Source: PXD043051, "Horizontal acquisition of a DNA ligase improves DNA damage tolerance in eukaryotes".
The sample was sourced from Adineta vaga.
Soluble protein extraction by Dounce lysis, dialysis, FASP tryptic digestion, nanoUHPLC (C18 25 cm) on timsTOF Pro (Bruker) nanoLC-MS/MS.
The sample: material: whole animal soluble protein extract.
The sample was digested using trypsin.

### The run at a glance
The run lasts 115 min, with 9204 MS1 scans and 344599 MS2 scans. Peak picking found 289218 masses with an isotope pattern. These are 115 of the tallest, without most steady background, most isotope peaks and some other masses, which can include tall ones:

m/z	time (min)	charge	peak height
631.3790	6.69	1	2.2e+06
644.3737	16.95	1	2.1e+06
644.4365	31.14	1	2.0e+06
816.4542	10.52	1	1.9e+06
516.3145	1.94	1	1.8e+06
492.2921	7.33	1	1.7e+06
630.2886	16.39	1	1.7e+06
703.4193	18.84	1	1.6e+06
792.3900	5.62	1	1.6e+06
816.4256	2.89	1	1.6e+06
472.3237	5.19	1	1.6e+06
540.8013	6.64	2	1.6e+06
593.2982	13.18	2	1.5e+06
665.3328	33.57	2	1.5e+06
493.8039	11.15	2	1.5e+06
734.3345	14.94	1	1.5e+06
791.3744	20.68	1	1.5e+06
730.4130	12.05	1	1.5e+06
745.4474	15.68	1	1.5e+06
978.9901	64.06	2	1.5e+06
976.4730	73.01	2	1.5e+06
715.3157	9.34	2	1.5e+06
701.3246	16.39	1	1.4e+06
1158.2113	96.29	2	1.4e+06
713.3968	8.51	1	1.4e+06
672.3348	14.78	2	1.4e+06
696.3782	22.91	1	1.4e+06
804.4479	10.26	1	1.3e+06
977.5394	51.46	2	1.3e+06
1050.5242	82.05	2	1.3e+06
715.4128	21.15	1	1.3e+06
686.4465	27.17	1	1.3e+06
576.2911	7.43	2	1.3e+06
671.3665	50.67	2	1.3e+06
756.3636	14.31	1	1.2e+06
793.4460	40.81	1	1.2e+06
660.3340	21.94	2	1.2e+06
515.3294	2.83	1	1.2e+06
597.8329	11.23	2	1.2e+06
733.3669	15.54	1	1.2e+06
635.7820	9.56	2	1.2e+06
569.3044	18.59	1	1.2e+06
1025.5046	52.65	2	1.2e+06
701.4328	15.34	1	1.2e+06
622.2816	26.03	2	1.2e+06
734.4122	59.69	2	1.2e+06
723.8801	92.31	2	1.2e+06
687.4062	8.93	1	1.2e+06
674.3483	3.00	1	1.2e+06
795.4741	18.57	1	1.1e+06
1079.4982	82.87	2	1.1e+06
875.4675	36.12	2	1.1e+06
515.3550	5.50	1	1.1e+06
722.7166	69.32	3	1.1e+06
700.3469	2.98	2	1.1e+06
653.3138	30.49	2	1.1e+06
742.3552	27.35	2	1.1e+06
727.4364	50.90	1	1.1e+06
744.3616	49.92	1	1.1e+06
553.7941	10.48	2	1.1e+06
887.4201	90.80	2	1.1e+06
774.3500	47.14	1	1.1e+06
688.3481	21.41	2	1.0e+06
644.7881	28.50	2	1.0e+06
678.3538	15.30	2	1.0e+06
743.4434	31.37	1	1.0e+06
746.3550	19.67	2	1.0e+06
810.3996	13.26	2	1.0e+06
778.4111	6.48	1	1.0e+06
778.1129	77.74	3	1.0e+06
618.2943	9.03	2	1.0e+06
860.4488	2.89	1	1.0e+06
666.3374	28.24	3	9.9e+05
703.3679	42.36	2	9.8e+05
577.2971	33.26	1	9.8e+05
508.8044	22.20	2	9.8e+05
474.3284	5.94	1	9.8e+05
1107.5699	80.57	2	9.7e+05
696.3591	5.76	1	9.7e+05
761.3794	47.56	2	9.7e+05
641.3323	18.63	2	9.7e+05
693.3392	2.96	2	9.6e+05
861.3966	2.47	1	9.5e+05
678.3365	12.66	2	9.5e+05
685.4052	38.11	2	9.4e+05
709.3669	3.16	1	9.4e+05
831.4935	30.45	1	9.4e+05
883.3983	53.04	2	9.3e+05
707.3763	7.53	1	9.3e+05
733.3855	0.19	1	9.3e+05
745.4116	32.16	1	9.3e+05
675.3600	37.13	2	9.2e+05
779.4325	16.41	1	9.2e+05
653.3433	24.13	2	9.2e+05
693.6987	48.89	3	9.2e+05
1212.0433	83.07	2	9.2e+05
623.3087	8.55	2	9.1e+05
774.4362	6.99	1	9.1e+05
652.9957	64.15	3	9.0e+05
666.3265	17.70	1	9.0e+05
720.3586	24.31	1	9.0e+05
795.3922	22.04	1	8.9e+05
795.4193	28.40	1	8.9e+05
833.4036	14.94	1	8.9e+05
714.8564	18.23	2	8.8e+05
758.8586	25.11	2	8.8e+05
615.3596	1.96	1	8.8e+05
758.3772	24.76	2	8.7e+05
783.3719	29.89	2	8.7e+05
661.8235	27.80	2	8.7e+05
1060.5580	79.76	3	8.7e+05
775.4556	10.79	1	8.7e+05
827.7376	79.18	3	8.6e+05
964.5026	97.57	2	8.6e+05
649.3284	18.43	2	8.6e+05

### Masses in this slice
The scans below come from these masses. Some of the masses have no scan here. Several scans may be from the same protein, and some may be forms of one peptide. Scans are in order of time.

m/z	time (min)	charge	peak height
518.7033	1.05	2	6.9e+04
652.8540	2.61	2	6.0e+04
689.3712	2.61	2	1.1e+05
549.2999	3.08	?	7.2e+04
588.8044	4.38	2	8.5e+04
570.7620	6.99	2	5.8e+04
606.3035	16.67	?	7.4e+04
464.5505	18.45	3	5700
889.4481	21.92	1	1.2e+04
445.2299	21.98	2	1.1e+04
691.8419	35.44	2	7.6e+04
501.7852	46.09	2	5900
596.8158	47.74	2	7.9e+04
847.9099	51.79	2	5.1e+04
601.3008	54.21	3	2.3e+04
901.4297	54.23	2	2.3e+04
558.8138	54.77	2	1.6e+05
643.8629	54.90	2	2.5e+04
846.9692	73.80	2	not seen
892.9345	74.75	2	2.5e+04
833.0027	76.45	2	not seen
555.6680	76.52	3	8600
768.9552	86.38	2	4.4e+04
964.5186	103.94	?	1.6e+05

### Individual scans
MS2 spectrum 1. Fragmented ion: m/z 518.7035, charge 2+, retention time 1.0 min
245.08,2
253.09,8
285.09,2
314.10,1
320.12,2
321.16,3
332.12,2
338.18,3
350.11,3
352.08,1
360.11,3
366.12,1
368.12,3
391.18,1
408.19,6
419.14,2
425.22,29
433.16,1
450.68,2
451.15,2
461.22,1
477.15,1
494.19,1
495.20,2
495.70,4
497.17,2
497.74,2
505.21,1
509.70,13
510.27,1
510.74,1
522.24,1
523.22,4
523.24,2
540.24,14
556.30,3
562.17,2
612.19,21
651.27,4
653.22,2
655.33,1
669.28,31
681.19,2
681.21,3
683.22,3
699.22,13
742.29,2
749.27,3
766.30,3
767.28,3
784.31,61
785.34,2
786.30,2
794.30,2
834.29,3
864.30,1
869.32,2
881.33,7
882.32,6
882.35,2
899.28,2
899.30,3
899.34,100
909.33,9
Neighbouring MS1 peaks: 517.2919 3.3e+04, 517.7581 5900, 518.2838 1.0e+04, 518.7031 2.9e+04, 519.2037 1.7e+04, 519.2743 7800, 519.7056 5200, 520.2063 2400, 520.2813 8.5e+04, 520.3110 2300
Proposed sequence: HDDEDSYR
Assignment confidence: very high
Source protein: a variant or close relative of Small ribosomal subunit protein eS1 (EDS130_LOCUS25628, A0A814WRY6, Adineta ricciae)
Fragment assignments: 338.18 [y2], 425.22 [y3], 540.24 [y4], 669.28 [y5], 784.31 [y6], 899.34 [y7], 253.09 [b2], 368.12 [b3], 497.17 [b4], 612.19 [b5], 699.22 [b6], 321.16 [y2-NH3], 408.19 [y3-NH3], 523.22 [y4-NH3], 651.27 [y5-H2O], 766.30 [y6-H2O], 767.28 [y6-NH3], 881.33 [y7-H2O], 882.32 [y7-NH3], 350.11 [b3-H2O], 681.21 [b6-H2O], 509.70 [p-H2O++], 245.08 [internal-DE], 360.11 [internal-DDE]

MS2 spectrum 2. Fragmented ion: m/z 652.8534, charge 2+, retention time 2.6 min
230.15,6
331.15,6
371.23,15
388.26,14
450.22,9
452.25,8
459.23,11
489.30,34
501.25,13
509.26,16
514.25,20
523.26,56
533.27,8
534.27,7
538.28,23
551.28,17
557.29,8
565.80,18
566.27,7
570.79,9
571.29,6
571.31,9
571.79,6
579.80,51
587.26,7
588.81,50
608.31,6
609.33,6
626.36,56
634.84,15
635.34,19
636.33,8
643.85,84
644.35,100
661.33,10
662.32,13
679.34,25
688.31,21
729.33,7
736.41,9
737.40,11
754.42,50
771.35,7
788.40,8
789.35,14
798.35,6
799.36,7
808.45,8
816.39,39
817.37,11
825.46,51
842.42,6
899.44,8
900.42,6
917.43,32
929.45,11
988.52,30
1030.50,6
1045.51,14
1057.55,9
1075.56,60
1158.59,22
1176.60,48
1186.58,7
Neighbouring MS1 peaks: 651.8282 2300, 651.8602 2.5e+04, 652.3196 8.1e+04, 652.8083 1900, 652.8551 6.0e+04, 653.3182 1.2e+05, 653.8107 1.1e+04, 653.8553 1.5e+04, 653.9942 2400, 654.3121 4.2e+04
Proposed sequence: KTSYAQHTQIK
Assignment confidence: very high
Source protein: a variant or close relative of Small ribosomal subunit protein eS1 (EDS130_LOCUS25628, A0A814WRY6, Adineta ricciae)
Fragment assignments: 388.26 [y3], 489.30 [y4], 626.36 [y5], 754.42 [y6], 825.46 [y7], 988.52 [y8], 1075.56 [y9], 538.28 [y9++], 1176.60 [y10], 588.81 [y10++], 230.15 [b2], 551.28 [b5], 679.34 [b6], 459.23 [b8++], 1045.51 [b9], 523.26 [b9++], 1158.59 [b10], 579.80 [b10++], 371.23 [y3-NH3], 609.33 [y5-NH3], 736.41 [y6-H2O], 737.40 [y6-NH3], 1057.55 [y9-H2O], 533.27 [b5-H2O], 661.33 [b6-H2O], 662.32 [b6-NH3], 899.44 [b8-H2O], 900.42 [b8-NH3], 450.22 [b8-H2O++], 514.25 [b9-H2O++], 570.79 [b10-H2O++], 571.29 [b10-NH3++], 643.85 [p-H2O++], 644.35 [p-NH3++], 571.79 [b10-NH3++ isotope]

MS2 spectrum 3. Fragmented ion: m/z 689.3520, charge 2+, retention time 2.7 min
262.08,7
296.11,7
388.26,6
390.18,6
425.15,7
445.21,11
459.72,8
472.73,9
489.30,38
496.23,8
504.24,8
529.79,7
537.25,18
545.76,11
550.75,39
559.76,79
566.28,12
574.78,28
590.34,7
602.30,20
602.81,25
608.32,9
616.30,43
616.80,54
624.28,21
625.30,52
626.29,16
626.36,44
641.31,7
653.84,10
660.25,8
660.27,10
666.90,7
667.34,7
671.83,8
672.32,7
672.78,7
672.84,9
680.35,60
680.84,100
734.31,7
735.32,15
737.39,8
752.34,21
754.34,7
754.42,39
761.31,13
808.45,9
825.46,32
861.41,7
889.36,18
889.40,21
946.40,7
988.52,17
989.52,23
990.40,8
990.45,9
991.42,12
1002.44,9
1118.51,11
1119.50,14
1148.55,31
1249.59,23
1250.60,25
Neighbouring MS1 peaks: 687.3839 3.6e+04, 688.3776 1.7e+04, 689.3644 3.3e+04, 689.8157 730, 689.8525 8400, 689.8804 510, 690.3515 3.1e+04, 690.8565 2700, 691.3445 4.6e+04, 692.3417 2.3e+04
Proposed sequence: KTC[Carbamidomethyl]YAQHTQIK
Assignment confidence: very high
Source protein: a variant or close relative of Small ribosomal subunit protein eS1 (EDS130_LOCUS25628, A0A814WRY6, Adineta ricciae)
Fragment assignments: 388.26 [y3], 489.30 [y4], 626.36 [y5], 754.42 [y6], 825.46 [y7], 988.52 [y8], 1148.55 [y9], 574.78 [y9++], 1249.59 [y10], 625.30 [y10++], 390.18 [b3], 624.28 [b5], 752.34 [b6], 889.40 [b7], 445.21 [b7++], 990.45 [b8], 1118.51 [b9], 559.76 [b9++], 616.30 [b10++], 737.39 [y6-NH3], 616.80 [y10-NH3++], 735.32 [b6-NH3], 550.75 [b9-H2O++], 861.41 [a7], 680.35 [p-H2O++], 680.84 [p-NH3++], 262.08 [internal-TC[Carbamidomethyl]], 425.15 [internal-TC[Carbamidomethyl]Y], 1250.60 [y10 isotope]

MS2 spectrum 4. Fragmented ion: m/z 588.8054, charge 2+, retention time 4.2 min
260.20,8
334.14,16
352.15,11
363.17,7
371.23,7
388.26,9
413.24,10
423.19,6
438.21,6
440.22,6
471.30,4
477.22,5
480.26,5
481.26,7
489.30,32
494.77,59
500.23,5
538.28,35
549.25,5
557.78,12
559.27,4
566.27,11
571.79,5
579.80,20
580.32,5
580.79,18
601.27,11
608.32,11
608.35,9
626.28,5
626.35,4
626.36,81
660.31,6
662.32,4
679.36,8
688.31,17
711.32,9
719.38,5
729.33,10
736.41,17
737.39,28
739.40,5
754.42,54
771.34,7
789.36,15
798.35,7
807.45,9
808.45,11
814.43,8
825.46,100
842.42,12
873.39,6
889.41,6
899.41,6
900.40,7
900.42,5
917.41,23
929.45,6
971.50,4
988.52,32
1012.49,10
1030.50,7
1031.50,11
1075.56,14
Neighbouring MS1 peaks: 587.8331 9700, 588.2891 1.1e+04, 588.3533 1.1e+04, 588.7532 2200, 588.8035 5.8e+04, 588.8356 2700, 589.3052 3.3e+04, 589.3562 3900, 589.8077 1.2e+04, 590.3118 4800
Against scan 2, the neutral mass is about 128.10 Da lighter. Shared peaks include that scan's y3, y4, y5, y6, y7, y8, y9 and y9++. Shifted by that mass: that scan's b5 to 423.19 (b4 here), b9 to 917.41 (b8 here), b10 to 1030.50 (b9 here).
Proposed sequence: TSYAQHTQIK
Assignment confidence: very high
Source protein: a variant or close relative of Small ribosomal subunit protein eS1 (EDS130_LOCUS25628, A0A814WRY6, Adineta ricciae)
Fragment assignments: 260.20 [y2], 388.26 [y3], 489.30 [y4], 626.36 [y5], 754.42 [y6], 825.46 [y7], 413.24 [y7++], 988.52 [y8], 494.77 [y8++], 1075.56 [y9], 538.28 [y9++], 352.15 [b3], 423.19 [b4], 688.31 [b6], 789.36 [b7], 917.41 [b8], 1030.50 [b9], 371.23 [y3-NH3], 471.30 [y4-H2O], 608.35 [y5-H2O], 736.41 [y6-H2O], 737.39 [y6-NH3], 807.45 [y7-H2O], 808.45 [y7-NH3], 971.50 [y8-NH3], 334.14 [b3-H2O], 771.34 [b7-H2O], 899.41 [b8-H2O], 900.40 [b8-NH3], 1012.49 [b9-H2O], 660.31 [a6], 889.41 [a8], 579.80 [p-H2O++], 363.17 [internal-YAQ], 480.26 [internal-HTQI], 500.23 [internal-YAQH]

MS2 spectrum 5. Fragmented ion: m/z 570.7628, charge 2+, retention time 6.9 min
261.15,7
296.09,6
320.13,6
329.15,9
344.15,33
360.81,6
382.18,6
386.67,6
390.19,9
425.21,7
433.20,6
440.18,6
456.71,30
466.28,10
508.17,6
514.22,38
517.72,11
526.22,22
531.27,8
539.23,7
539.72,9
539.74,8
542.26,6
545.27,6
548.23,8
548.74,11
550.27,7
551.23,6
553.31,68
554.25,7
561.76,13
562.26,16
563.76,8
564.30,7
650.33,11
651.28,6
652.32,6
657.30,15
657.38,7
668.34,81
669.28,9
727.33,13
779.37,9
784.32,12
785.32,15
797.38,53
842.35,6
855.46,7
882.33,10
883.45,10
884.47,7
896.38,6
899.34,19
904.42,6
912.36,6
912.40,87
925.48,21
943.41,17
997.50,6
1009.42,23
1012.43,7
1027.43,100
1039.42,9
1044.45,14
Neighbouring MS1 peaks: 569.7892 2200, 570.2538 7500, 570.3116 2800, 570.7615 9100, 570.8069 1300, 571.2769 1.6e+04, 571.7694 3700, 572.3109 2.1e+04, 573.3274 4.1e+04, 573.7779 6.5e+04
Proposed sequence: LDDEDSYRK
Assignment confidence: very high
Source protein: a variant or close relative of Small ribosomal subunit protein eS1 (EDS130_LOCUS25628, A0A814WRY6, Adineta ricciae)
Fragment assignments: 466.28 [y3], 553.31 [y4], 668.34 [y5], 797.38 [y6], 912.40 [y7], 456.71 [y7++], 1027.43 [y8], 514.22 [y8++], 344.15 [b3], 650.33 [y5-H2O], 779.37 [y6-H2O], 390.19 [y6-H2O++], 1009.42 [y8-H2O], 561.76 [p-H2O++], 562.26 [p-H2O++ isotope]

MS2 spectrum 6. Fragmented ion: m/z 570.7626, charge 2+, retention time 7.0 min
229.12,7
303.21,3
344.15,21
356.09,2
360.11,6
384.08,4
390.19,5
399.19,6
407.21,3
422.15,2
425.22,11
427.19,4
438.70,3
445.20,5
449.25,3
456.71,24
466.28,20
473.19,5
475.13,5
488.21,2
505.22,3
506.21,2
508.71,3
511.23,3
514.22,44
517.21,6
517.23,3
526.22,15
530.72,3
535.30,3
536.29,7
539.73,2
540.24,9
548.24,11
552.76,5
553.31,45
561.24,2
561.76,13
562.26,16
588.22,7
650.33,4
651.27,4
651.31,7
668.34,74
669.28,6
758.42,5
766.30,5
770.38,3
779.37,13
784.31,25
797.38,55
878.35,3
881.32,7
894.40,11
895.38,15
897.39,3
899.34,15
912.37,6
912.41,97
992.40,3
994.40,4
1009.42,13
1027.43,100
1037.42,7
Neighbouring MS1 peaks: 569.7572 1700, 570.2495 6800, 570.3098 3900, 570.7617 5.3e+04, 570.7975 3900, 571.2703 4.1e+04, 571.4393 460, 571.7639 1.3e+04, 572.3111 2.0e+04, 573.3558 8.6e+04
Same precursor as scan 5 and at about the same time. Recurring here: that scan's y3, y4, y5, y6, y7, y7++, y8 and y8++.
Proposed sequence: LDDEDSYRK
Assignment confidence: very high
Source protein: a variant or close relative of Small ribosomal subunit protein eS1 (EDS130_LOCUS25628, A0A814WRY6, Adineta ricciae)
Fragment assignments: 303.21 [y2], 466.28 [y3], 553.31 [y4], 668.34 [y5], 797.38 [y6], 399.19 [y6++], 912.41 [y7], 456.71 [y7++], 1027.43 [y8], 514.22 [y8++], 229.12 [b2], 344.15 [b3], 473.19 [b4], 588.22 [b5], 994.40 [b8], 449.25 [y3-NH3], 535.30 [y4-H2O], 536.29 [y4-NH3], 650.33 [y5-H2O], 651.31 [y5-NH3], 779.37 [y6-H2O], 390.19 [y6-H2O++], 894.40 [y7-H2O], 895.38 [y7-NH3], 1009.42 [y8-H2O], 505.22 [y8-H2O++], 445.20 [a4], 561.76 [p-H2O++], 360.11 [internal-DDE], 407.21 [internal-SYR], 475.13 [internal-DDED], 562.26 [p-H2O++ isotope]

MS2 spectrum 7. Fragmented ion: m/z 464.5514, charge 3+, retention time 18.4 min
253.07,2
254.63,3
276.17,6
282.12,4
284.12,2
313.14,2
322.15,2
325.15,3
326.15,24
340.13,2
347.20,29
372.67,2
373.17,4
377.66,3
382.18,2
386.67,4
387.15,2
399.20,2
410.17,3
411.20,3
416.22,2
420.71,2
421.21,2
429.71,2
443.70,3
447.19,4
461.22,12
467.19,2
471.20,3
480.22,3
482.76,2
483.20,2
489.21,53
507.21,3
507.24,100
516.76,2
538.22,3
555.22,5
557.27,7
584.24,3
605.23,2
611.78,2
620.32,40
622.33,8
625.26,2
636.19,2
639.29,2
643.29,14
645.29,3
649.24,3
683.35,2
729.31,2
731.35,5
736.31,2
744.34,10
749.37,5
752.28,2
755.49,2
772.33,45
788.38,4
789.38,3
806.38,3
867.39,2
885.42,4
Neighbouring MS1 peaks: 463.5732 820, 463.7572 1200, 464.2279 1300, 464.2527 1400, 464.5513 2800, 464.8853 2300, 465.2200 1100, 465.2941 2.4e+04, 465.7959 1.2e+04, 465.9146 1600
Proposed sequence: STHFP[Oxidation]GELC[Carbamidomethyl]ATR
Assignment confidence: low
Competing matches: STH[Oxidation]FPGELC[Carbamidomethyl]ATR [very low]
The doubt is over which residue is modified.
Source protein: a variant or close relative of Small ribosomal subunit protein eS1 (EDS130_LOCUS25628, A0A814WRY6, Adineta ricciae), if the peptide is right
Fragment assignments under the best match: 276.17 [y2], 347.20 [y3], 507.24 [y4], 620.32 [y5], 749.37 [y6], 806.38 [y7], 326.15 [b3], 643.29 [b6], 322.15 [b6++], 772.33 [b7], 386.67 [b7++], 885.42 [b8], 731.35 [y6-H2O], 788.38 [y7-H2O], 625.26 [b6-H2O], 313.14 [b6-H2O++], 377.66 [b7-H2O++], 867.39 [b8-H2O], 744.34 [a7], 447.19 [internal-FP[Oxidation]GE]

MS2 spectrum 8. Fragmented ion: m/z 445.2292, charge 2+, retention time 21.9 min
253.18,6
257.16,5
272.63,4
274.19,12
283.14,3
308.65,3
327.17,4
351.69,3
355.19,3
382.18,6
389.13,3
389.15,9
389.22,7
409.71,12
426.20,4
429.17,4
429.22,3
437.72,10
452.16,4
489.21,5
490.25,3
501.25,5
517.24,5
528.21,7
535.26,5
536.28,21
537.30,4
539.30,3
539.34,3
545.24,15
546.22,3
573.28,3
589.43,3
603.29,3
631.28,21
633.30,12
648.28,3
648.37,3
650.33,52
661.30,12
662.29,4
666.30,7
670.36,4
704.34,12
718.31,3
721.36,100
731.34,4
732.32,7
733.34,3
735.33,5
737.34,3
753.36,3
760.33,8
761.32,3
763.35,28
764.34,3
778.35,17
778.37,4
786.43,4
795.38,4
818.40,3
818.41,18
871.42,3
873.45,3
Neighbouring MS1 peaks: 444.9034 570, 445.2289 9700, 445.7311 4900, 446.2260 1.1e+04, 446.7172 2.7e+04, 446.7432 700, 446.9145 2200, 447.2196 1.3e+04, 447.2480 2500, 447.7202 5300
Proposed sequence: APANFDVR
Assignment confidence: very high
Source protein: a variant or close relative of Small ribosomal subunit protein eS1 (EDS130_LOCUS25628, A0A814WRY6, Adineta ricciae)
Fragment assignments: 274.19 [y2], 389.22 [y3], 536.28 [y4], 650.33 [y5], 721.36 [y6], 818.41 [y7], 409.71 [y7++], 501.25 [b5], 257.16 [y2-NH3], 633.30 [y5-NH3], 704.34 [y6-NH3], 283.14 [internal-PAN], 545.24 [internal-PANFD]

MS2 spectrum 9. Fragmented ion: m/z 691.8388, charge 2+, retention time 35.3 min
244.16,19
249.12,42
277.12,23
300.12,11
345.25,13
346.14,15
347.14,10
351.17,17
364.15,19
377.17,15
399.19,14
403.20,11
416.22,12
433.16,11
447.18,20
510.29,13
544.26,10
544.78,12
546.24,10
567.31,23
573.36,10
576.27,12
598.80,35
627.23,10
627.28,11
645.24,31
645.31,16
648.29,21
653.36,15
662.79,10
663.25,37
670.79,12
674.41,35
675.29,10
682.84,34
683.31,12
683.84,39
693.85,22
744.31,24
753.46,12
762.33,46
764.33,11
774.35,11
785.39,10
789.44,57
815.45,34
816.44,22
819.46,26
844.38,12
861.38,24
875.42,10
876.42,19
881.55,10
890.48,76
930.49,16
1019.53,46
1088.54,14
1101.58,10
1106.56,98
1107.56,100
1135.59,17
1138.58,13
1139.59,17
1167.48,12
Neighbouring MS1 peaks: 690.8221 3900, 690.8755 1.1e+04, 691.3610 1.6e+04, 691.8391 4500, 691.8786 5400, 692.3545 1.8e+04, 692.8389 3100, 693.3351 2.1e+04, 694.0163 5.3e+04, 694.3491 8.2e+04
Proposed sequence: FESETDTEVVVK
Assignment confidence: very high
Source protein: a variant or close relative of Small ribosomal subunit protein eS1 (EDS130_LOCUS25628, A0A814WRY6, Adineta ricciae)
Fragment assignments: 345.25 [y3], 573.36 [y5], 674.41 [y6], 789.44 [y7], 890.48 [y8], 1019.53 [y9], 1106.56 [y10], 277.12 [b2], 364.15 [b3], 1088.54 [y10-H2O], 544.78 [y10-H2O++], 346.14 [b3-H2O], 249.12 [a2], 682.84 [p-H2O++], 433.16 [internal-SETD], 1107.56 [y10 isotope]

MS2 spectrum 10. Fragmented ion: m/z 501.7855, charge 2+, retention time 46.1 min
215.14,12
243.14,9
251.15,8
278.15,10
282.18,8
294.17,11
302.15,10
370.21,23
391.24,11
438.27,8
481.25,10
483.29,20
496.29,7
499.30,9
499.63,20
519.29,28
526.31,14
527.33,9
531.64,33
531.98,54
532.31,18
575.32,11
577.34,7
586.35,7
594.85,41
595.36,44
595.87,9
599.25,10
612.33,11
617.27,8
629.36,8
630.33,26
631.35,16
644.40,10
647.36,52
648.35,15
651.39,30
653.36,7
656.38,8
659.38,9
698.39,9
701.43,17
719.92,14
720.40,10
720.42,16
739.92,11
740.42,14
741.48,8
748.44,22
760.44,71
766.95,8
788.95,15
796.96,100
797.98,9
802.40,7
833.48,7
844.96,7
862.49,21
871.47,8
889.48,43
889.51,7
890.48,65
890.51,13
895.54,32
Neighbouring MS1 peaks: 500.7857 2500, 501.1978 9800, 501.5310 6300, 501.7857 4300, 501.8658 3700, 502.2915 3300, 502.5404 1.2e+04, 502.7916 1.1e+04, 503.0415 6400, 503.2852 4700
Proposed sequence: IELQQIMK
Assignment confidence: very high
Source protein: a variant or close relative of Small ribosomal subunit protein eS1 (EDS130_LOCUS25628, A0A814WRY6, Adineta ricciae)
Fragment assignments: 278.15 [y2], 391.24 [y3], 519.29 [y4], 647.36 [y5], 760.44 [y6], 889.48 [y7], 243.14 [b2], 612.33 [b5], 630.33 [y5-NH3], 871.47 [y7-H2O], 215.14 [a2], 370.21 [internal-LQQ], 483.29 [internal-LQQI]

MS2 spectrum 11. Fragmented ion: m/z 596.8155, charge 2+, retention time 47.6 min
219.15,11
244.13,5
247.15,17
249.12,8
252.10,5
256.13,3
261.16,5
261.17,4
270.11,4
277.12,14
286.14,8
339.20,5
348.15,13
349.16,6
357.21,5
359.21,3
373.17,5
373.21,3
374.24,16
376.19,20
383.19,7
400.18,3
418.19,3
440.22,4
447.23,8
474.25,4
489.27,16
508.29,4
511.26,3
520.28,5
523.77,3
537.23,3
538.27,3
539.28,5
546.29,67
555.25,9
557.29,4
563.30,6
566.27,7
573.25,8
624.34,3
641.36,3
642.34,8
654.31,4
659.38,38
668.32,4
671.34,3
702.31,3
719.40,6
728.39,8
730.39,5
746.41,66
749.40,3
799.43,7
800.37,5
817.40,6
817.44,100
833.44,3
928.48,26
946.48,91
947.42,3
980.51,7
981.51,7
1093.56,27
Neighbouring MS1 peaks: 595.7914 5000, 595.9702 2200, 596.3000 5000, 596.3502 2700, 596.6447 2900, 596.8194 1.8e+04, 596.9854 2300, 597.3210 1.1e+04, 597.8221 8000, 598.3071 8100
Proposed sequence: VFEASLGDLNK
Assignment confidence: very high
Source protein: a variant or close relative of Small ribosomal subunit protein eS1 (EDS130_LOCUS25628, A0A814WRY6, Adineta ricciae)
Fragment assignments: 261.16 [y2], 374.24 [y3], 489.27 [y4], 546.29 [y5], 659.38 [y6], 746.41 [y7], 817.44 [y8], 946.48 [y9], 1093.56 [y10], 247.15 [b2], 376.19 [b3], 447.23 [b4], 244.13 [y2-NH3], 357.21 [y3-NH3], 641.36 [y6-H2O], 642.34 [y6-NH3], 728.39 [y7-H2O], 799.43 [y8-H2O], 928.48 [y9-H2O], 538.27 [y10-H2O++], 219.15 [a2], 249.12 [internal-FE-CO], 277.12 [internal-FE], 286.14 [internal-LGD], 348.15 [internal-FEA], 373.17 [internal-SLGD], 400.18 [internal-GDLN]

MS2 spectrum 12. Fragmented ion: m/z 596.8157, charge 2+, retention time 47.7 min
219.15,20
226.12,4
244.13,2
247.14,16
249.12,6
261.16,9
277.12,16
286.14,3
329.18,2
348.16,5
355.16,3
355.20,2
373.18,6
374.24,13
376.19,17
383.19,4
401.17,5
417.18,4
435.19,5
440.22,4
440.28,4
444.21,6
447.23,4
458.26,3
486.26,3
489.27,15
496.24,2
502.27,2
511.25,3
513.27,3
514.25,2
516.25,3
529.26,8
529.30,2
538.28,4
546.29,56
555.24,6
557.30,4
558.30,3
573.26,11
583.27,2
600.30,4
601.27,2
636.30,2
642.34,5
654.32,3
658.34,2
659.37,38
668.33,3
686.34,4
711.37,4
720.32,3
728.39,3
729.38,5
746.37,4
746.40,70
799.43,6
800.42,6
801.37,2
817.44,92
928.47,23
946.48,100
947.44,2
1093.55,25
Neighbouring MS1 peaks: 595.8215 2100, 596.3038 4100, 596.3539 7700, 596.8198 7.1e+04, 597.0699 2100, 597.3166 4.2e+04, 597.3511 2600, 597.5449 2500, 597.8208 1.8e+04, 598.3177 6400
The same precursor as scan 11 and at about the same time. Shared peaks include scan 11's y3, y4, y5, y6, y7, y8, y9 and y10.
Proposed sequence: VFEASLGDLNK
Assignment confidence: very high
Source protein: a variant or close relative of Small ribosomal subunit protein eS1 (EDS130_LOCUS25628, A0A814WRY6, Adineta ricciae)
Fragment assignments: 261.16 [y2], 374.24 [y3], 489.27 [y4], 546.29 [y5], 659.37 [y6], 746.40 [y7], 817.44 [y8], 946.48 [y9], 1093.55 [y10], 247.14 [b2], 376.19 [b3], 447.23 [b4], 244.13 [y2-NH3], 529.26 [y5-NH3], 642.34 [y6-NH3], 728.39 [y7-H2O], 729.38 [y7-NH3], 799.43 [y8-H2O], 800.42 [y8-NH3], 928.47 [y9-H2O], 538.28 [y10-H2O++], 516.25 [b5-H2O], 219.15 [a2], 249.12 [internal-FE-CO], 277.12 [internal-FE], 286.14 [internal-LGD], 329.18 [internal-ASLG], 348.16 [internal-FEA], 373.18 [internal-SLGD], 435.19 [internal-FEAS]

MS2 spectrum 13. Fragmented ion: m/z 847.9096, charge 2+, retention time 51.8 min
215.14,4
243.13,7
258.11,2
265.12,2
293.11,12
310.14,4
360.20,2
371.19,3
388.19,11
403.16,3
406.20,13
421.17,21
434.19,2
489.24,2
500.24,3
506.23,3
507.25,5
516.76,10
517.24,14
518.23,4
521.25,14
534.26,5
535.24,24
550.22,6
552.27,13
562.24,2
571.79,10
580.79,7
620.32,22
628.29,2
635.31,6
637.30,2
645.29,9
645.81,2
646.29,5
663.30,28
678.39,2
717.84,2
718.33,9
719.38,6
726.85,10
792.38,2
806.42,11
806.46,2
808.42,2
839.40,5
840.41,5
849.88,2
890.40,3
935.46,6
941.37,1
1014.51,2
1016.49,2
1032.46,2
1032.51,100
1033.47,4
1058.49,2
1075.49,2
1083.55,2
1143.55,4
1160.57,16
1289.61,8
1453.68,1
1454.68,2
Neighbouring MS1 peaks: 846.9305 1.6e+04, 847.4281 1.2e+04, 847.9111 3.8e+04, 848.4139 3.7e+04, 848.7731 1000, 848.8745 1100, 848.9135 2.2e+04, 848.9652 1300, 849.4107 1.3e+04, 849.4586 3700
Proposed sequence: EIYEQPESVVNTMR
Assignment confidence: very high
Source protein: a variant or close relative of Small ribosomal subunit protein eS1 (EDS130_LOCUS25628, A0A814WRY6, Adineta ricciae)
Fragment assignments: 521.25 [y4], 620.32 [y5], 719.38 [y6], 806.42 [y7], 935.46 [y8], 1032.51 [y9], 516.76 [y9++], 1160.57 [y10], 580.79 [y10++], 1289.61 [y11], 726.85 [y12++], 243.13 [b2], 406.20 [b3], 535.24 [b4], 663.30 [b5], 1075.49 [b9], 1014.51 [y9-H2O], 1143.55 [y10-NH3], 571.79 [y10-H2O++], 717.84 [y12-H2O++], 718.33 [y12-NH3++], 388.19 [b3-H2O], 645.29 [b5-H2O], 215.14 [a2], 507.25 [a4], 635.31 [a5], 839.40 [p-NH3++], 258.11 [internal-EQ], 265.12 [internal-YE-CO], 293.11 [internal-YE], 403.16 [internal-YEQ-H2O], 421.17 [internal-YEQ], 534.26 [internal-IYEQ]

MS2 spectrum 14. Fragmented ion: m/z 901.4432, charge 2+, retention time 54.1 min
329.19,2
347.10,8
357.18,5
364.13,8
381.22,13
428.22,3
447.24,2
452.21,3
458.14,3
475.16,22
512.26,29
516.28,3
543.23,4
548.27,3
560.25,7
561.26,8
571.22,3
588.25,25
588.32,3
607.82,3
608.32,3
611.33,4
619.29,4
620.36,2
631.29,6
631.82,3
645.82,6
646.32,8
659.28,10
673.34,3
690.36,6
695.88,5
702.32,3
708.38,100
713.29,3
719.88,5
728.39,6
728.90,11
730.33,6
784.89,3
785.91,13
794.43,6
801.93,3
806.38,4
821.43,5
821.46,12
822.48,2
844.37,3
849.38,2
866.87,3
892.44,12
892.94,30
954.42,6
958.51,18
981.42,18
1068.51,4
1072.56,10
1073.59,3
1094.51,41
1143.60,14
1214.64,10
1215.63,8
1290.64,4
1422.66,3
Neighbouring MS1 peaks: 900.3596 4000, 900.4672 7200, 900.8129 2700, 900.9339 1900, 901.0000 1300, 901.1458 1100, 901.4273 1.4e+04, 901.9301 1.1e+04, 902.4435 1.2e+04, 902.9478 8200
Proposed sequence: C[Carbamidomethyl]ADQLAANHIPVMFSK
Assignment confidence: very high
Source protein: a variant or close relative of Small ribosomal subunit protein eS1 (EDS130_LOCUS25628, A0A814WRY6, Adineta ricciae)
Fragment assignments: 381.22 [y3], 512.26 [y4], 611.33 [y5], 708.38 [y6], 821.46 [y7], 958.51 [y8], 1072.56 [y9], 1143.60 [y10], 1214.64 [y11], 607.82 [y11++], 728.39 [y13++], 785.91 [y14++], 821.43 [y15++], 347.10 [b3], 475.16 [b4], 588.25 [b5], 659.28 [b6], 730.33 [b7], 844.37 [b8], 981.42 [b9], 1094.51 [b10], 1290.64 [b12], 645.82 [b12++], 690.36 [y6-H2O], 719.88 [y13-NH3++], 458.14 [b4-NH3], 571.22 [b5-NH3], 713.29 [b7-NH3], 560.25 [a5], 631.29 [a6], 892.44 [p-H2O++], 892.94 [p-NH3++], 357.18 [internal-DQL], 428.22 [internal-ADQL], 646.32 [b12++ isotope], 728.90 [y13++ isotope]

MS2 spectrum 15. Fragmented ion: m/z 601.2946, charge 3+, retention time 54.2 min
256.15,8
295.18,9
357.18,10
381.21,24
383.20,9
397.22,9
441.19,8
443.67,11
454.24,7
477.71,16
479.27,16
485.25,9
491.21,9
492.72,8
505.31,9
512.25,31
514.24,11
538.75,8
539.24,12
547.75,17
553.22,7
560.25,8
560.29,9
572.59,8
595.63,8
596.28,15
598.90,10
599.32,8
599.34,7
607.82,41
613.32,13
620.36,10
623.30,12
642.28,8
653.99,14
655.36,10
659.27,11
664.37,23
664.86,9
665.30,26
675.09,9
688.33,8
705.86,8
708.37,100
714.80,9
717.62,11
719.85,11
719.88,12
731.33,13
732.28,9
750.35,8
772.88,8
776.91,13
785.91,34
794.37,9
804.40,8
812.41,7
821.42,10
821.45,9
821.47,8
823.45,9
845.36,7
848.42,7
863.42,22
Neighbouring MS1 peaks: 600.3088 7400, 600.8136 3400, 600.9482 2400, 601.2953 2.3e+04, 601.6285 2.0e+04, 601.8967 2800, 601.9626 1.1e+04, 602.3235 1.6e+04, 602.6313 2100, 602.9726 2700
Same neutral mass as scan 14, in a different charge state and at about the same time. Shared peaks include that scan's b6, y3, y4, y6, y7, y11++, y14++ and y15++.
Proposed sequence: C[Carbamidomethyl]ADQLAANHIPVMFSK
Assignment confidence: very high
Source protein: a variant or close relative of Small ribosomal subunit protein eS1 (EDS130_LOCUS25628, A0A814WRY6, Adineta ricciae)
Fragment assignments: 381.21 [y3], 512.25 [y4], 708.37 [y6], 821.45 [y7], 607.82 [y11++], 664.37 [y12++], 785.91 [y14++], 821.42 [y15++], 659.27 [b6], 491.21 [b9++], 547.75 [b10++], 596.28 [b11++], 655.36 [y12-H2O++], 719.88 [y13-NH3++], 776.91 [y14-H2O++], 812.41 [y15-H2O++], 538.75 [b10-H2O++], 539.24 [b10-NH3++], 595.63 [p-NH3+++], 357.18 [internal-DQL]

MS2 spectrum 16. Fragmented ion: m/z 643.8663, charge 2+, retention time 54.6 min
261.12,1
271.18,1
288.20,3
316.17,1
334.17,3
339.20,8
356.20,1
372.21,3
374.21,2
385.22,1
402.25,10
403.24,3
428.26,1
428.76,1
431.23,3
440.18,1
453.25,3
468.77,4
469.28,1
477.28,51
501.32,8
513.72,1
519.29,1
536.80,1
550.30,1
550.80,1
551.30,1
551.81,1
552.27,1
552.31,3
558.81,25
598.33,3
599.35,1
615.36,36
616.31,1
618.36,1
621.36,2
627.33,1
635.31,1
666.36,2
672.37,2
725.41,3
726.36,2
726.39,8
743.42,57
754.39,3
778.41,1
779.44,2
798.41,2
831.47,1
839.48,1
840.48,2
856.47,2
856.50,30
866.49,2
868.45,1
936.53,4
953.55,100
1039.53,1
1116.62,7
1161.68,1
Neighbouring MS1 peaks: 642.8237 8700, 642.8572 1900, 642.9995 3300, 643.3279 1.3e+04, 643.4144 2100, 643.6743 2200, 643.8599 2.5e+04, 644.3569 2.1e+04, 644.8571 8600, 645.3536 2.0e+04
Proposed sequence: GIYPLQNVNIR
Assignment confidence: very high
Source protein: a variant or close relative of Small ribosomal subunit protein eS1 (EDS130_LOCUS25628, A0A814WRY6, Adineta ricciae)
Fragment assignments: 288.20 [y2], 402.25 [y3], 501.32 [y4], 615.36 [y5], 743.42 [y6], 372.21 [y6++], 856.50 [y7], 428.76 [y7++], 953.55 [y8], 477.28 [y8++], 1116.62 [y9], 558.81 [y9++], 334.17 [b3], 431.23 [b4], 672.37 [b6], 271.18 [y2-NH3], 385.22 [y3-NH3], 598.33 [y5-NH3], 726.39 [y6-NH3], 839.48 [y7-NH3], 936.53 [y8-NH3], 468.77 [y8-NH3++], 550.30 [y9-NH3++], 316.17 [b3-H2O], 868.45 [b8-NH3], 261.12 [internal-YP], 339.20 [internal-PLQ], 453.25 [internal-PLQN], 552.31 [internal-PLQNV], 666.36 [internal-PLQNVN], 550.80 [y9-NH3++ isotope], 551.30 [y9-NH3++ 2nd isotope]

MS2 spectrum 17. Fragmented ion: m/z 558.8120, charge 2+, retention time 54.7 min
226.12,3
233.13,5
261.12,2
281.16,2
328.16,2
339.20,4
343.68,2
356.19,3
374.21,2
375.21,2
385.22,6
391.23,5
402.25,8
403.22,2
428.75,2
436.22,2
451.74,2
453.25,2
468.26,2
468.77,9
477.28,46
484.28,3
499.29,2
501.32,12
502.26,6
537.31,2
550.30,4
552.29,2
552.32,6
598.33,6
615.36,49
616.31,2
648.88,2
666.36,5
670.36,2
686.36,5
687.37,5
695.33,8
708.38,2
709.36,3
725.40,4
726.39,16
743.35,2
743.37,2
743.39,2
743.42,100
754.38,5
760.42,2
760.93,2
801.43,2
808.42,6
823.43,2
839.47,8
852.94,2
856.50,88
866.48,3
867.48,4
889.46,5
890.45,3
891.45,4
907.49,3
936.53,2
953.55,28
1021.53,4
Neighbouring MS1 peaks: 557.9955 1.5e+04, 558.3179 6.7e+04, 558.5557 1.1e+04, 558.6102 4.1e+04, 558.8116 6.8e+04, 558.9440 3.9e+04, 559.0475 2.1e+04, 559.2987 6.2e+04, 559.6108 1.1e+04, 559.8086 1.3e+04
Compared with scan 16, the neutral mass is about 170.11 Da lighter. Recurring here: that scan's y3, y4, y5, y6, y7, y7++, y8 and y8++. Moved by the same mass: scan 16's b4 to 261.12 (b2 here), b6 to 502.26 (b4 here).
Proposed sequence: YPLQNVNIR
Assignment confidence: very high
Source protein: a variant or close relative of Small ribosomal subunit protein eS1 (EDS130_LOCUS25628, A0A814WRY6, Adineta ricciae)
Fragment assignments: 402.25 [y3], 501.32 [y4], 615.36 [y5], 743.42 [y6], 856.50 [y7], 428.75 [y7++], 953.55 [y8], 477.28 [y8++], 261.12 [b2], 374.21 [b3], 502.26 [b4], 616.31 [b5], 385.22 [y3-NH3], 484.28 [y4-NH3], 598.33 [y5-NH3], 726.39 [y6-NH3], 839.47 [y7-NH3], 936.53 [y8-NH3], 468.77 [y8-NH3++], 356.19 [b3-H2O], 550.30 [p-NH3++], 328.16 [internal-NVN], 339.20 [internal-PLQ], 453.25 [internal-PLQN], 552.32 [internal-PLQNV], 666.36 [internal-PLQNVN]

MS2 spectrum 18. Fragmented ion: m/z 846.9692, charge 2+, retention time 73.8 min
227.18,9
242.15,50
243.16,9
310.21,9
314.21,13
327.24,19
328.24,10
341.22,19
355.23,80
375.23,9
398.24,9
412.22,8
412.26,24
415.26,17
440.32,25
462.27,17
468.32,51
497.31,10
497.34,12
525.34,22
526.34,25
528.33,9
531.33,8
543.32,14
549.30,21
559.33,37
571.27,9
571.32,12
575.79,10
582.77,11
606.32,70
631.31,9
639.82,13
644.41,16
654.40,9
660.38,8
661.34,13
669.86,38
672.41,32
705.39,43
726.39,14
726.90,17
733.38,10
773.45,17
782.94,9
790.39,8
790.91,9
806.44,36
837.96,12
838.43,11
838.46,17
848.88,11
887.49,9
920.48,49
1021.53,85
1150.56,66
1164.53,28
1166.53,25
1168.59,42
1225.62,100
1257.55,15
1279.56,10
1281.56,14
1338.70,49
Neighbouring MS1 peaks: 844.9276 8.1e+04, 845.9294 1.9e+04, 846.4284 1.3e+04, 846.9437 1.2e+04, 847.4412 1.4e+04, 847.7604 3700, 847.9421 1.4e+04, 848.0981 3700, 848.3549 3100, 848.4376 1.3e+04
Proposed sequence: GALILGFTNTVGSSISR
Assignment confidence: very high
Source protein: a variant or close relative of Small ribosomal subunit protein eS1 (EDS130_LOCUS25628, A0A814WRY6, Adineta ricciae)
Fragment assignments: 375.23 [y3], 462.27 [y4], 549.30 [y5], 606.32 [y6], 705.39 [y7], 806.44 [y8], 920.48 [y9], 1021.53 [y10], 1168.59 [y11], 1225.62 [y12], 1338.70 [y13], 669.86 [y13++], 726.39 [y14++], 782.94 [y15++], 242.15 [b3], 355.23 [b4], 468.32 [b5], 525.34 [b6], 672.41 [b7], 773.45 [b8], 887.49 [b9], 575.79 [y11-H2O++], 661.34 [y13-NH3++], 654.40 [b7-H2O], 440.32 [a5], 497.34 [a6], 644.41 [a7], 837.96 [p-H2O++], 838.46 [p-NH3++]

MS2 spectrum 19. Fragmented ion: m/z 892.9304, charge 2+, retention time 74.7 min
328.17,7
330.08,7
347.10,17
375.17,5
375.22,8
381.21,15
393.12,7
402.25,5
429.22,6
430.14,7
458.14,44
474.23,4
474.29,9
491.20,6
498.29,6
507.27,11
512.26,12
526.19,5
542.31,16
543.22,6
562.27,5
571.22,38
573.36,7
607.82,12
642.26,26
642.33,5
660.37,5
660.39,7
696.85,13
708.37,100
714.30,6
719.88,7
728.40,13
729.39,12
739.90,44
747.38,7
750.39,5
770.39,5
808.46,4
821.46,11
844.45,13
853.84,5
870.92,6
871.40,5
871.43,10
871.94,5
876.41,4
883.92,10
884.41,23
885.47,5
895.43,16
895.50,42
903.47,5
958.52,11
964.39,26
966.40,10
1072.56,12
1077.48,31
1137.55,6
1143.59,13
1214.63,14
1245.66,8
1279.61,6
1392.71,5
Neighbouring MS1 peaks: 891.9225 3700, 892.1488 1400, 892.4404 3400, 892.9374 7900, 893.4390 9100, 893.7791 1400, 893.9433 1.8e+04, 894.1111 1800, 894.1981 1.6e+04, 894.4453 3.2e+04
Compared with scan 15, this peptide measures about 17.02 Da lighter. Shared peaks include that scan's y3, y4, y6, y7 and y11++. Moved by the same mass: that scan's b6 to 642.26.
Proposed sequence: C[Carbamidomethyl]ADQ[Ammonia-loss]LAANHIPVMFSK
Assignment confidence: moderate
Source protein: a variant or close relative of Small ribosomal subunit protein eS1 (EDS130_LOCUS25628, A0A814WRY6, Adineta ricciae), if the peptide is right
Fragment assignments: 381.21 [y3], 512.26 [y4], 708.37 [y6], 821.46 [y7], 958.52 [y8], 1072.56 [y9], 1143.59 [y10], 1214.63 [y11], 607.82 [y11++], 719.88 [y13++], 347.10 [b3], 458.14 [b4], 571.22 [b5], 642.26 [b6], 964.39 [b9], 1077.48 [b10], 430.14 [a4], 543.22 [a5], 883.92 [p-H2O++], 884.41 [p-NH3++], 328.17 [internal-PVM], 562.27 [internal-PVMFS]

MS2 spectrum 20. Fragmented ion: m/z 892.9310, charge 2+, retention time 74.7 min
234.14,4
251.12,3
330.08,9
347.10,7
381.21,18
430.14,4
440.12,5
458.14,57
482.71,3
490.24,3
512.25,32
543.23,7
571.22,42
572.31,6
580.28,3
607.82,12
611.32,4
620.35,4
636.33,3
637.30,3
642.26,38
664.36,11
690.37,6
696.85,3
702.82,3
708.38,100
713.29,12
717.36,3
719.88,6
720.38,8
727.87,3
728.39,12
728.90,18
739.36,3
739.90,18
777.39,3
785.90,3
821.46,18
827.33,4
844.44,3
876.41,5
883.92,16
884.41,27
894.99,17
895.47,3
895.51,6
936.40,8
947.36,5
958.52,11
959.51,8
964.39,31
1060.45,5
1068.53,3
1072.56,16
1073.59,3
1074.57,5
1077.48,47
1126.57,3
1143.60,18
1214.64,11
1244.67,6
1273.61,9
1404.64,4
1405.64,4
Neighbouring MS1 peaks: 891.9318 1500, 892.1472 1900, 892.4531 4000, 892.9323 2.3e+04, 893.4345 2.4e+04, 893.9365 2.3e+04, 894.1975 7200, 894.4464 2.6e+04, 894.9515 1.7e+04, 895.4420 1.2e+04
Relative to scan 15, this peptide measures about 17.01 Da lighter. Recurring here: that scan's y3, y4, y6, y7, y11++, y12++ and y14++. Moved by the same mass, divided by the ion's charge: that scan's b6 to 642.26, b9++ to 482.71.
Proposed sequence: C[Pyro-carbamidomethyl]ADQLAANHIPVMFSK
Assignment confidence: moderate
Source protein: a variant or close relative of Small ribosomal subunit protein eS1 (EDS130_LOCUS25628, A0A814WRY6, Adineta ricciae), if the peptide is right
Fragment assignments: 234.14 [y2], 381.21 [y3], 512.25 [y4], 611.32 [y5], 708.38 [y6], 821.46 [y7], 958.52 [y8], 1072.56 [y9], 1143.60 [y10], 572.31 [y10++], 1214.64 [y11], 607.82 [y11++], 664.36 [y12++], 728.39 [y13++], 785.90 [y14++], 330.08 [b3], 458.14 [b4], 571.22 [b5], 642.26 [b6], 713.29 [b7], 827.33 [b8], 964.39 [b9], 482.71 [b9++], 1077.48 [b10], 1273.61 [b12], 637.30 [b12++], 1404.64 [b13], 702.82 [b13++], 690.37 [y6-H2O], 1126.57 [y10-NH3], 719.88 [y13-NH3++], 777.39 [y14-NH3++], 440.12 [b4-H2O], 947.36 [b9-NH3], 1060.45 [b10-NH3], 430.14 [a4], 543.23 [a5], 936.40 [a9], 883.92 [p-H2O++], 884.41 [p-NH3++], 720.38 [y13-NH3++ isotope], 1405.64 [b13 isotope]

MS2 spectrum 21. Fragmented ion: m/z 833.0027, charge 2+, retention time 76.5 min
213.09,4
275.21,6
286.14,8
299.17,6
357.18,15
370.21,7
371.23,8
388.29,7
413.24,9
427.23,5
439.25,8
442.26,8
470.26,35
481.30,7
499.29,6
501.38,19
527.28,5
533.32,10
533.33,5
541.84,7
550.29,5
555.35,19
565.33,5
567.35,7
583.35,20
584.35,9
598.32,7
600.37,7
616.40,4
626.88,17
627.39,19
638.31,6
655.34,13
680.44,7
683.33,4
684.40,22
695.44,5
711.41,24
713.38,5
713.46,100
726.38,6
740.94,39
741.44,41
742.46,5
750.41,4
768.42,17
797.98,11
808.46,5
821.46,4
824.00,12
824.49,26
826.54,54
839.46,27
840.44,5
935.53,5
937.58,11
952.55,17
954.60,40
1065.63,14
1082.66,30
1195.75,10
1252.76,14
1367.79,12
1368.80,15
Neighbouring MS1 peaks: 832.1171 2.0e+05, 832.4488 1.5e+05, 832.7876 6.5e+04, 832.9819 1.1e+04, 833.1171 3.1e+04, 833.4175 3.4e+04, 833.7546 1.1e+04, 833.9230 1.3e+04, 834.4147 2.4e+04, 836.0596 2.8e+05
Proposed sequence: AIIDGLQQLPDLIKK
Assignment confidence: very high
Source protein: a variant or close relative of Small ribosomal subunit protein eS1 (EDS130_LOCUS25628, A0A814WRY6, Adineta ricciae)
Fragment assignments: 275.21 [y2], 388.29 [y3], 501.38 [y4], 616.40 [y5], 713.46 [y6], 826.54 [y7], 954.60 [y8], 1082.66 [y9], 541.84 [y9++], 1195.75 [y10], 1252.76 [y11], 626.88 [y11++], 1367.79 [y12], 684.40 [y12++], 740.94 [y13++], 413.24 [b4], 470.26 [b5], 583.35 [b6], 711.41 [b7], 839.46 [b8], 952.55 [b9], 695.44 [y6-H2O], 937.58 [y8-NH3], 1065.63 [y9-NH3], 533.32 [y9-NH3++], 565.33 [b6-H2O], 821.46 [b8-H2O], 555.35 [a6], 824.00 [p-H2O++], 824.49 [p-NH3++], 213.09 [internal-PD], 286.14 [internal-IDG], 299.17 [internal-GLQ], 370.21 [internal-LQQ], 427.23 [internal-GLQQ], 439.25 [internal-LPDL], 567.35 [internal-PDLIK], 627.39 [y11++ isotope], 741.44 [y13++ isotope], 1368.80 [y12 isotope]

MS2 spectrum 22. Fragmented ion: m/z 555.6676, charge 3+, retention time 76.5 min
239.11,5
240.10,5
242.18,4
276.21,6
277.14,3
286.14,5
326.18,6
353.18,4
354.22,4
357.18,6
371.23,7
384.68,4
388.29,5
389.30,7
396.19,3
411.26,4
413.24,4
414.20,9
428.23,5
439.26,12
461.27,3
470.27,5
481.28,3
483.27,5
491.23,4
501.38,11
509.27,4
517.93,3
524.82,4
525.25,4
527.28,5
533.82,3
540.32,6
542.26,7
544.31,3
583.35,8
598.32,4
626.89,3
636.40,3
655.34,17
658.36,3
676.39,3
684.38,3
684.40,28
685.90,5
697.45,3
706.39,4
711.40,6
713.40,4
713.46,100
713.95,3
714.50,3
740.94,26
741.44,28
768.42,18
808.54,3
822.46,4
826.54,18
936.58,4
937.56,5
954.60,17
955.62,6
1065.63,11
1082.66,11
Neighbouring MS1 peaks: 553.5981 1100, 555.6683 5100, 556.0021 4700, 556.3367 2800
The same neutral mass as scan 21, in a different charge state and at about the same time. The peaks in common include that scan's y4, y6, y7, y8, y9, y11++, y12++ and y13++.
Proposed sequence: AIIDGLQQLPDLIKK
Assignment confidence: very high
Source protein: a variant or close relative of Small ribosomal subunit protein eS1 (EDS130_LOCUS25628, A0A814WRY6, Adineta ricciae)
Fragment assignments: 388.29 [y3], 501.38 [y4], 713.46 [y6], 826.54 [y7], 954.60 [y8], 1082.66 [y9], 626.89 [y11++], 684.40 [y12++], 740.94 [y13++], 413.24 [b4], 470.27 [b5], 583.35 [b6], 711.40 [b7], 808.54 [y7-H2O], 936.58 [y8-H2O], 937.56 [y8-NH3], 1065.63 [y9-NH3], 414.20 [internal-DGLQ], 439.26 [internal-LPDL], 741.44 [y13++ isotope]

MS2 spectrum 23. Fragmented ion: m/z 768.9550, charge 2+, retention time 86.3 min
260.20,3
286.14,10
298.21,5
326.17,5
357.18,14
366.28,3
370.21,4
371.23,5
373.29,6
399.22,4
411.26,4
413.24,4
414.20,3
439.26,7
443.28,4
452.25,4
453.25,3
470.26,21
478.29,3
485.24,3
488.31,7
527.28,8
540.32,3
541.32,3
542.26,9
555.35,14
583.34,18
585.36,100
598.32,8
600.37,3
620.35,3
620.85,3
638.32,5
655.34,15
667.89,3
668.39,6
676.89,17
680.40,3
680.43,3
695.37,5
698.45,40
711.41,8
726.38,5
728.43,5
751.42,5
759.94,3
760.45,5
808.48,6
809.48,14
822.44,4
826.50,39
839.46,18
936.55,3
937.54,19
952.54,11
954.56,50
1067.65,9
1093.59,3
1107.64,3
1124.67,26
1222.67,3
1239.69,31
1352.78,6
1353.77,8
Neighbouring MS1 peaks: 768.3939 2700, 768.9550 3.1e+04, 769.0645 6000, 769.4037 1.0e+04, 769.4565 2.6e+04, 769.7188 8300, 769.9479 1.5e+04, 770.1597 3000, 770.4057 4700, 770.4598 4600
Relative to scan 22, this peptide measures about 128.09 Da lighter. The peaks in common include that scan's b4, b5, b6 and b7. Moved by the same mass: scan 22's y3 to 260.20 (y2 here), y4 to 373.29 (y3 here), y6 to 585.36 (y5 here), y7 to 698.45 (y6 here), y8 to 826.50 (y7 here).
Proposed sequence: AIIDGLQQLPDLIK
Assignment confidence: very high
Source protein: a variant or close relative of Small ribosomal subunit protein eS1 (EDS130_LOCUS25628, A0A814WRY6, Adineta ricciae)
Fragment assignments: 260.20 [y2], 373.29 [y3], 488.31 [y4], 585.36 [y5], 698.45 [y6], 826.50 [y7], 954.56 [y8], 1067.65 [y9], 1124.67 [y10], 1239.69 [y11], 620.35 [y11++], 1352.78 [y12], 676.89 [y12++], 298.21 [b3], 413.24 [b4], 470.26 [b5], 583.34 [b6], 711.41 [b7], 839.46 [b8], 952.54 [b9], 680.43 [y6-H2O], 809.48 [y7-NH3], 936.55 [y8-H2O], 937.54 [y8-NH3], 1107.64 [y10-NH3], 1222.67 [y11-NH3], 667.89 [y12-H2O++], 668.39 [y12-NH3++], 452.25 [b5-H2O], 822.44 [b8-NH3], 555.35 [a6], 759.94 [p-H2O++], 760.45 [p-NH3++], 286.14 [internal-IDG], 326.17 [internal-LPD], 370.21 [internal-LQQ], 399.22 [internal-IIDG], 414.20 [internal-DGLQ], 439.26 [internal-LPDL], 620.85 [y11++ isotope]

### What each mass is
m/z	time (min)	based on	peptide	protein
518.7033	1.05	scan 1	HDDEDSYR	a variant or close relative of Small ribosomal subunit protein eS1 (A0A814WRY6)
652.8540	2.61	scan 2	KTSYAQHTQIK	a variant or close relative of Small ribosomal subunit protein eS1 (A0A814WRY6)
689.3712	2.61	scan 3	KTC[Carbamidomethyl]YAQHTQIK	a variant or close relative of Small ribosomal subunit protein eS1 (A0A814WRY6)
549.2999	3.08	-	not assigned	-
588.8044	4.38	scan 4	TSYAQHTQIK	a variant or close relative of Small ribosomal subunit protein eS1 (A0A814WRY6)
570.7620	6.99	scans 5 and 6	LDDEDSYRK	a variant or close relative of Small ribosomal subunit protein eS1 (A0A814WRY6)
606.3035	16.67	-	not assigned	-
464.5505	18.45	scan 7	STHFP[Oxidation]GELC[Carbamidomethyl]ATR (uncertain)	a variant or close relative of Small ribosomal subunit protein eS1 (A0A814WRY6), if the peptide is right
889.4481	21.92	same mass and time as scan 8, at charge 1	APANFDVR	a variant or close relative of Small ribosomal subunit protein eS1 (A0A814WRY6)
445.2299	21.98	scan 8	APANFDVR	a variant or close relative of Small ribosomal subunit protein eS1 (A0A814WRY6)
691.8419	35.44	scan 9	FESETDTEVVVK	a variant or close relative of Small ribosomal subunit protein eS1 (A0A814WRY6)
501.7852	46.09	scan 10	IELQQIMK	a variant or close relative of Small ribosomal subunit protein eS1 (A0A814WRY6)
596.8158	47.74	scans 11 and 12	VFEASLGDLNK	a variant or close relative of Small ribosomal subunit protein eS1 (A0A814WRY6)
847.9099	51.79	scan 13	EIYEQPESVVNTMR	a variant or close relative of Small ribosomal subunit protein eS1 (A0A814WRY6)
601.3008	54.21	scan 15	C[Carbamidomethyl]ADQLAANHIPVMFSK	a variant or close relative of Small ribosomal subunit protein eS1 (A0A814WRY6)
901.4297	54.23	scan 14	C[Carbamidomethyl]ADQLAANHIPVMFSK	a variant or close relative of Small ribosomal subunit protein eS1 (A0A814WRY6)
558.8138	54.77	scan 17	YPLQNVNIR	a variant or close relative of Small ribosomal subunit protein eS1 (A0A814WRY6)
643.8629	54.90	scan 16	GIYPLQNVNIR	a variant or close relative of Small ribosomal subunit protein eS1 (A0A814WRY6)
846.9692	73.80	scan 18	GALILGFTNTVGSSISR	a variant or close relative of Small ribosomal subunit protein eS1 (A0A814WRY6)
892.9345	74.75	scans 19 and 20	C[Carbamidomethyl]ADQ[Ammonia-loss]LAANHIPVMFSK (uncertain)	a variant or close relative of Small ribosomal subunit protein eS1 (A0A814WRY6), if the peptide is right
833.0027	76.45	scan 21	AIIDGLQQLPDLIKK	a variant or close relative of Small ribosomal subunit protein eS1 (A0A814WRY6)
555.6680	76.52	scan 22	AIIDGLQQLPDLIKK	a variant or close relative of Small ribosomal subunit protein eS1 (A0A814WRY6)
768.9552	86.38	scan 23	AIIDGLQQLPDLIK	a variant or close relative of Small ribosomal subunit protein eS1 (A0A814WRY6)
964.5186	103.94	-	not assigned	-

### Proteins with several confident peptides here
- Scans 1, 2, 3, 4, 5, 6, 8, 9, 10, 11, 12, 13, 14, 15, 16, 17, 18, 21, 22 and 23: 16 peptides of Small ribosomal subunit protein eS1 (EDS130_LOCUS25628, A0A814WRY6, Adineta ricciae) or of its close relatives. Scans 7, 19 and 20 may belong here too.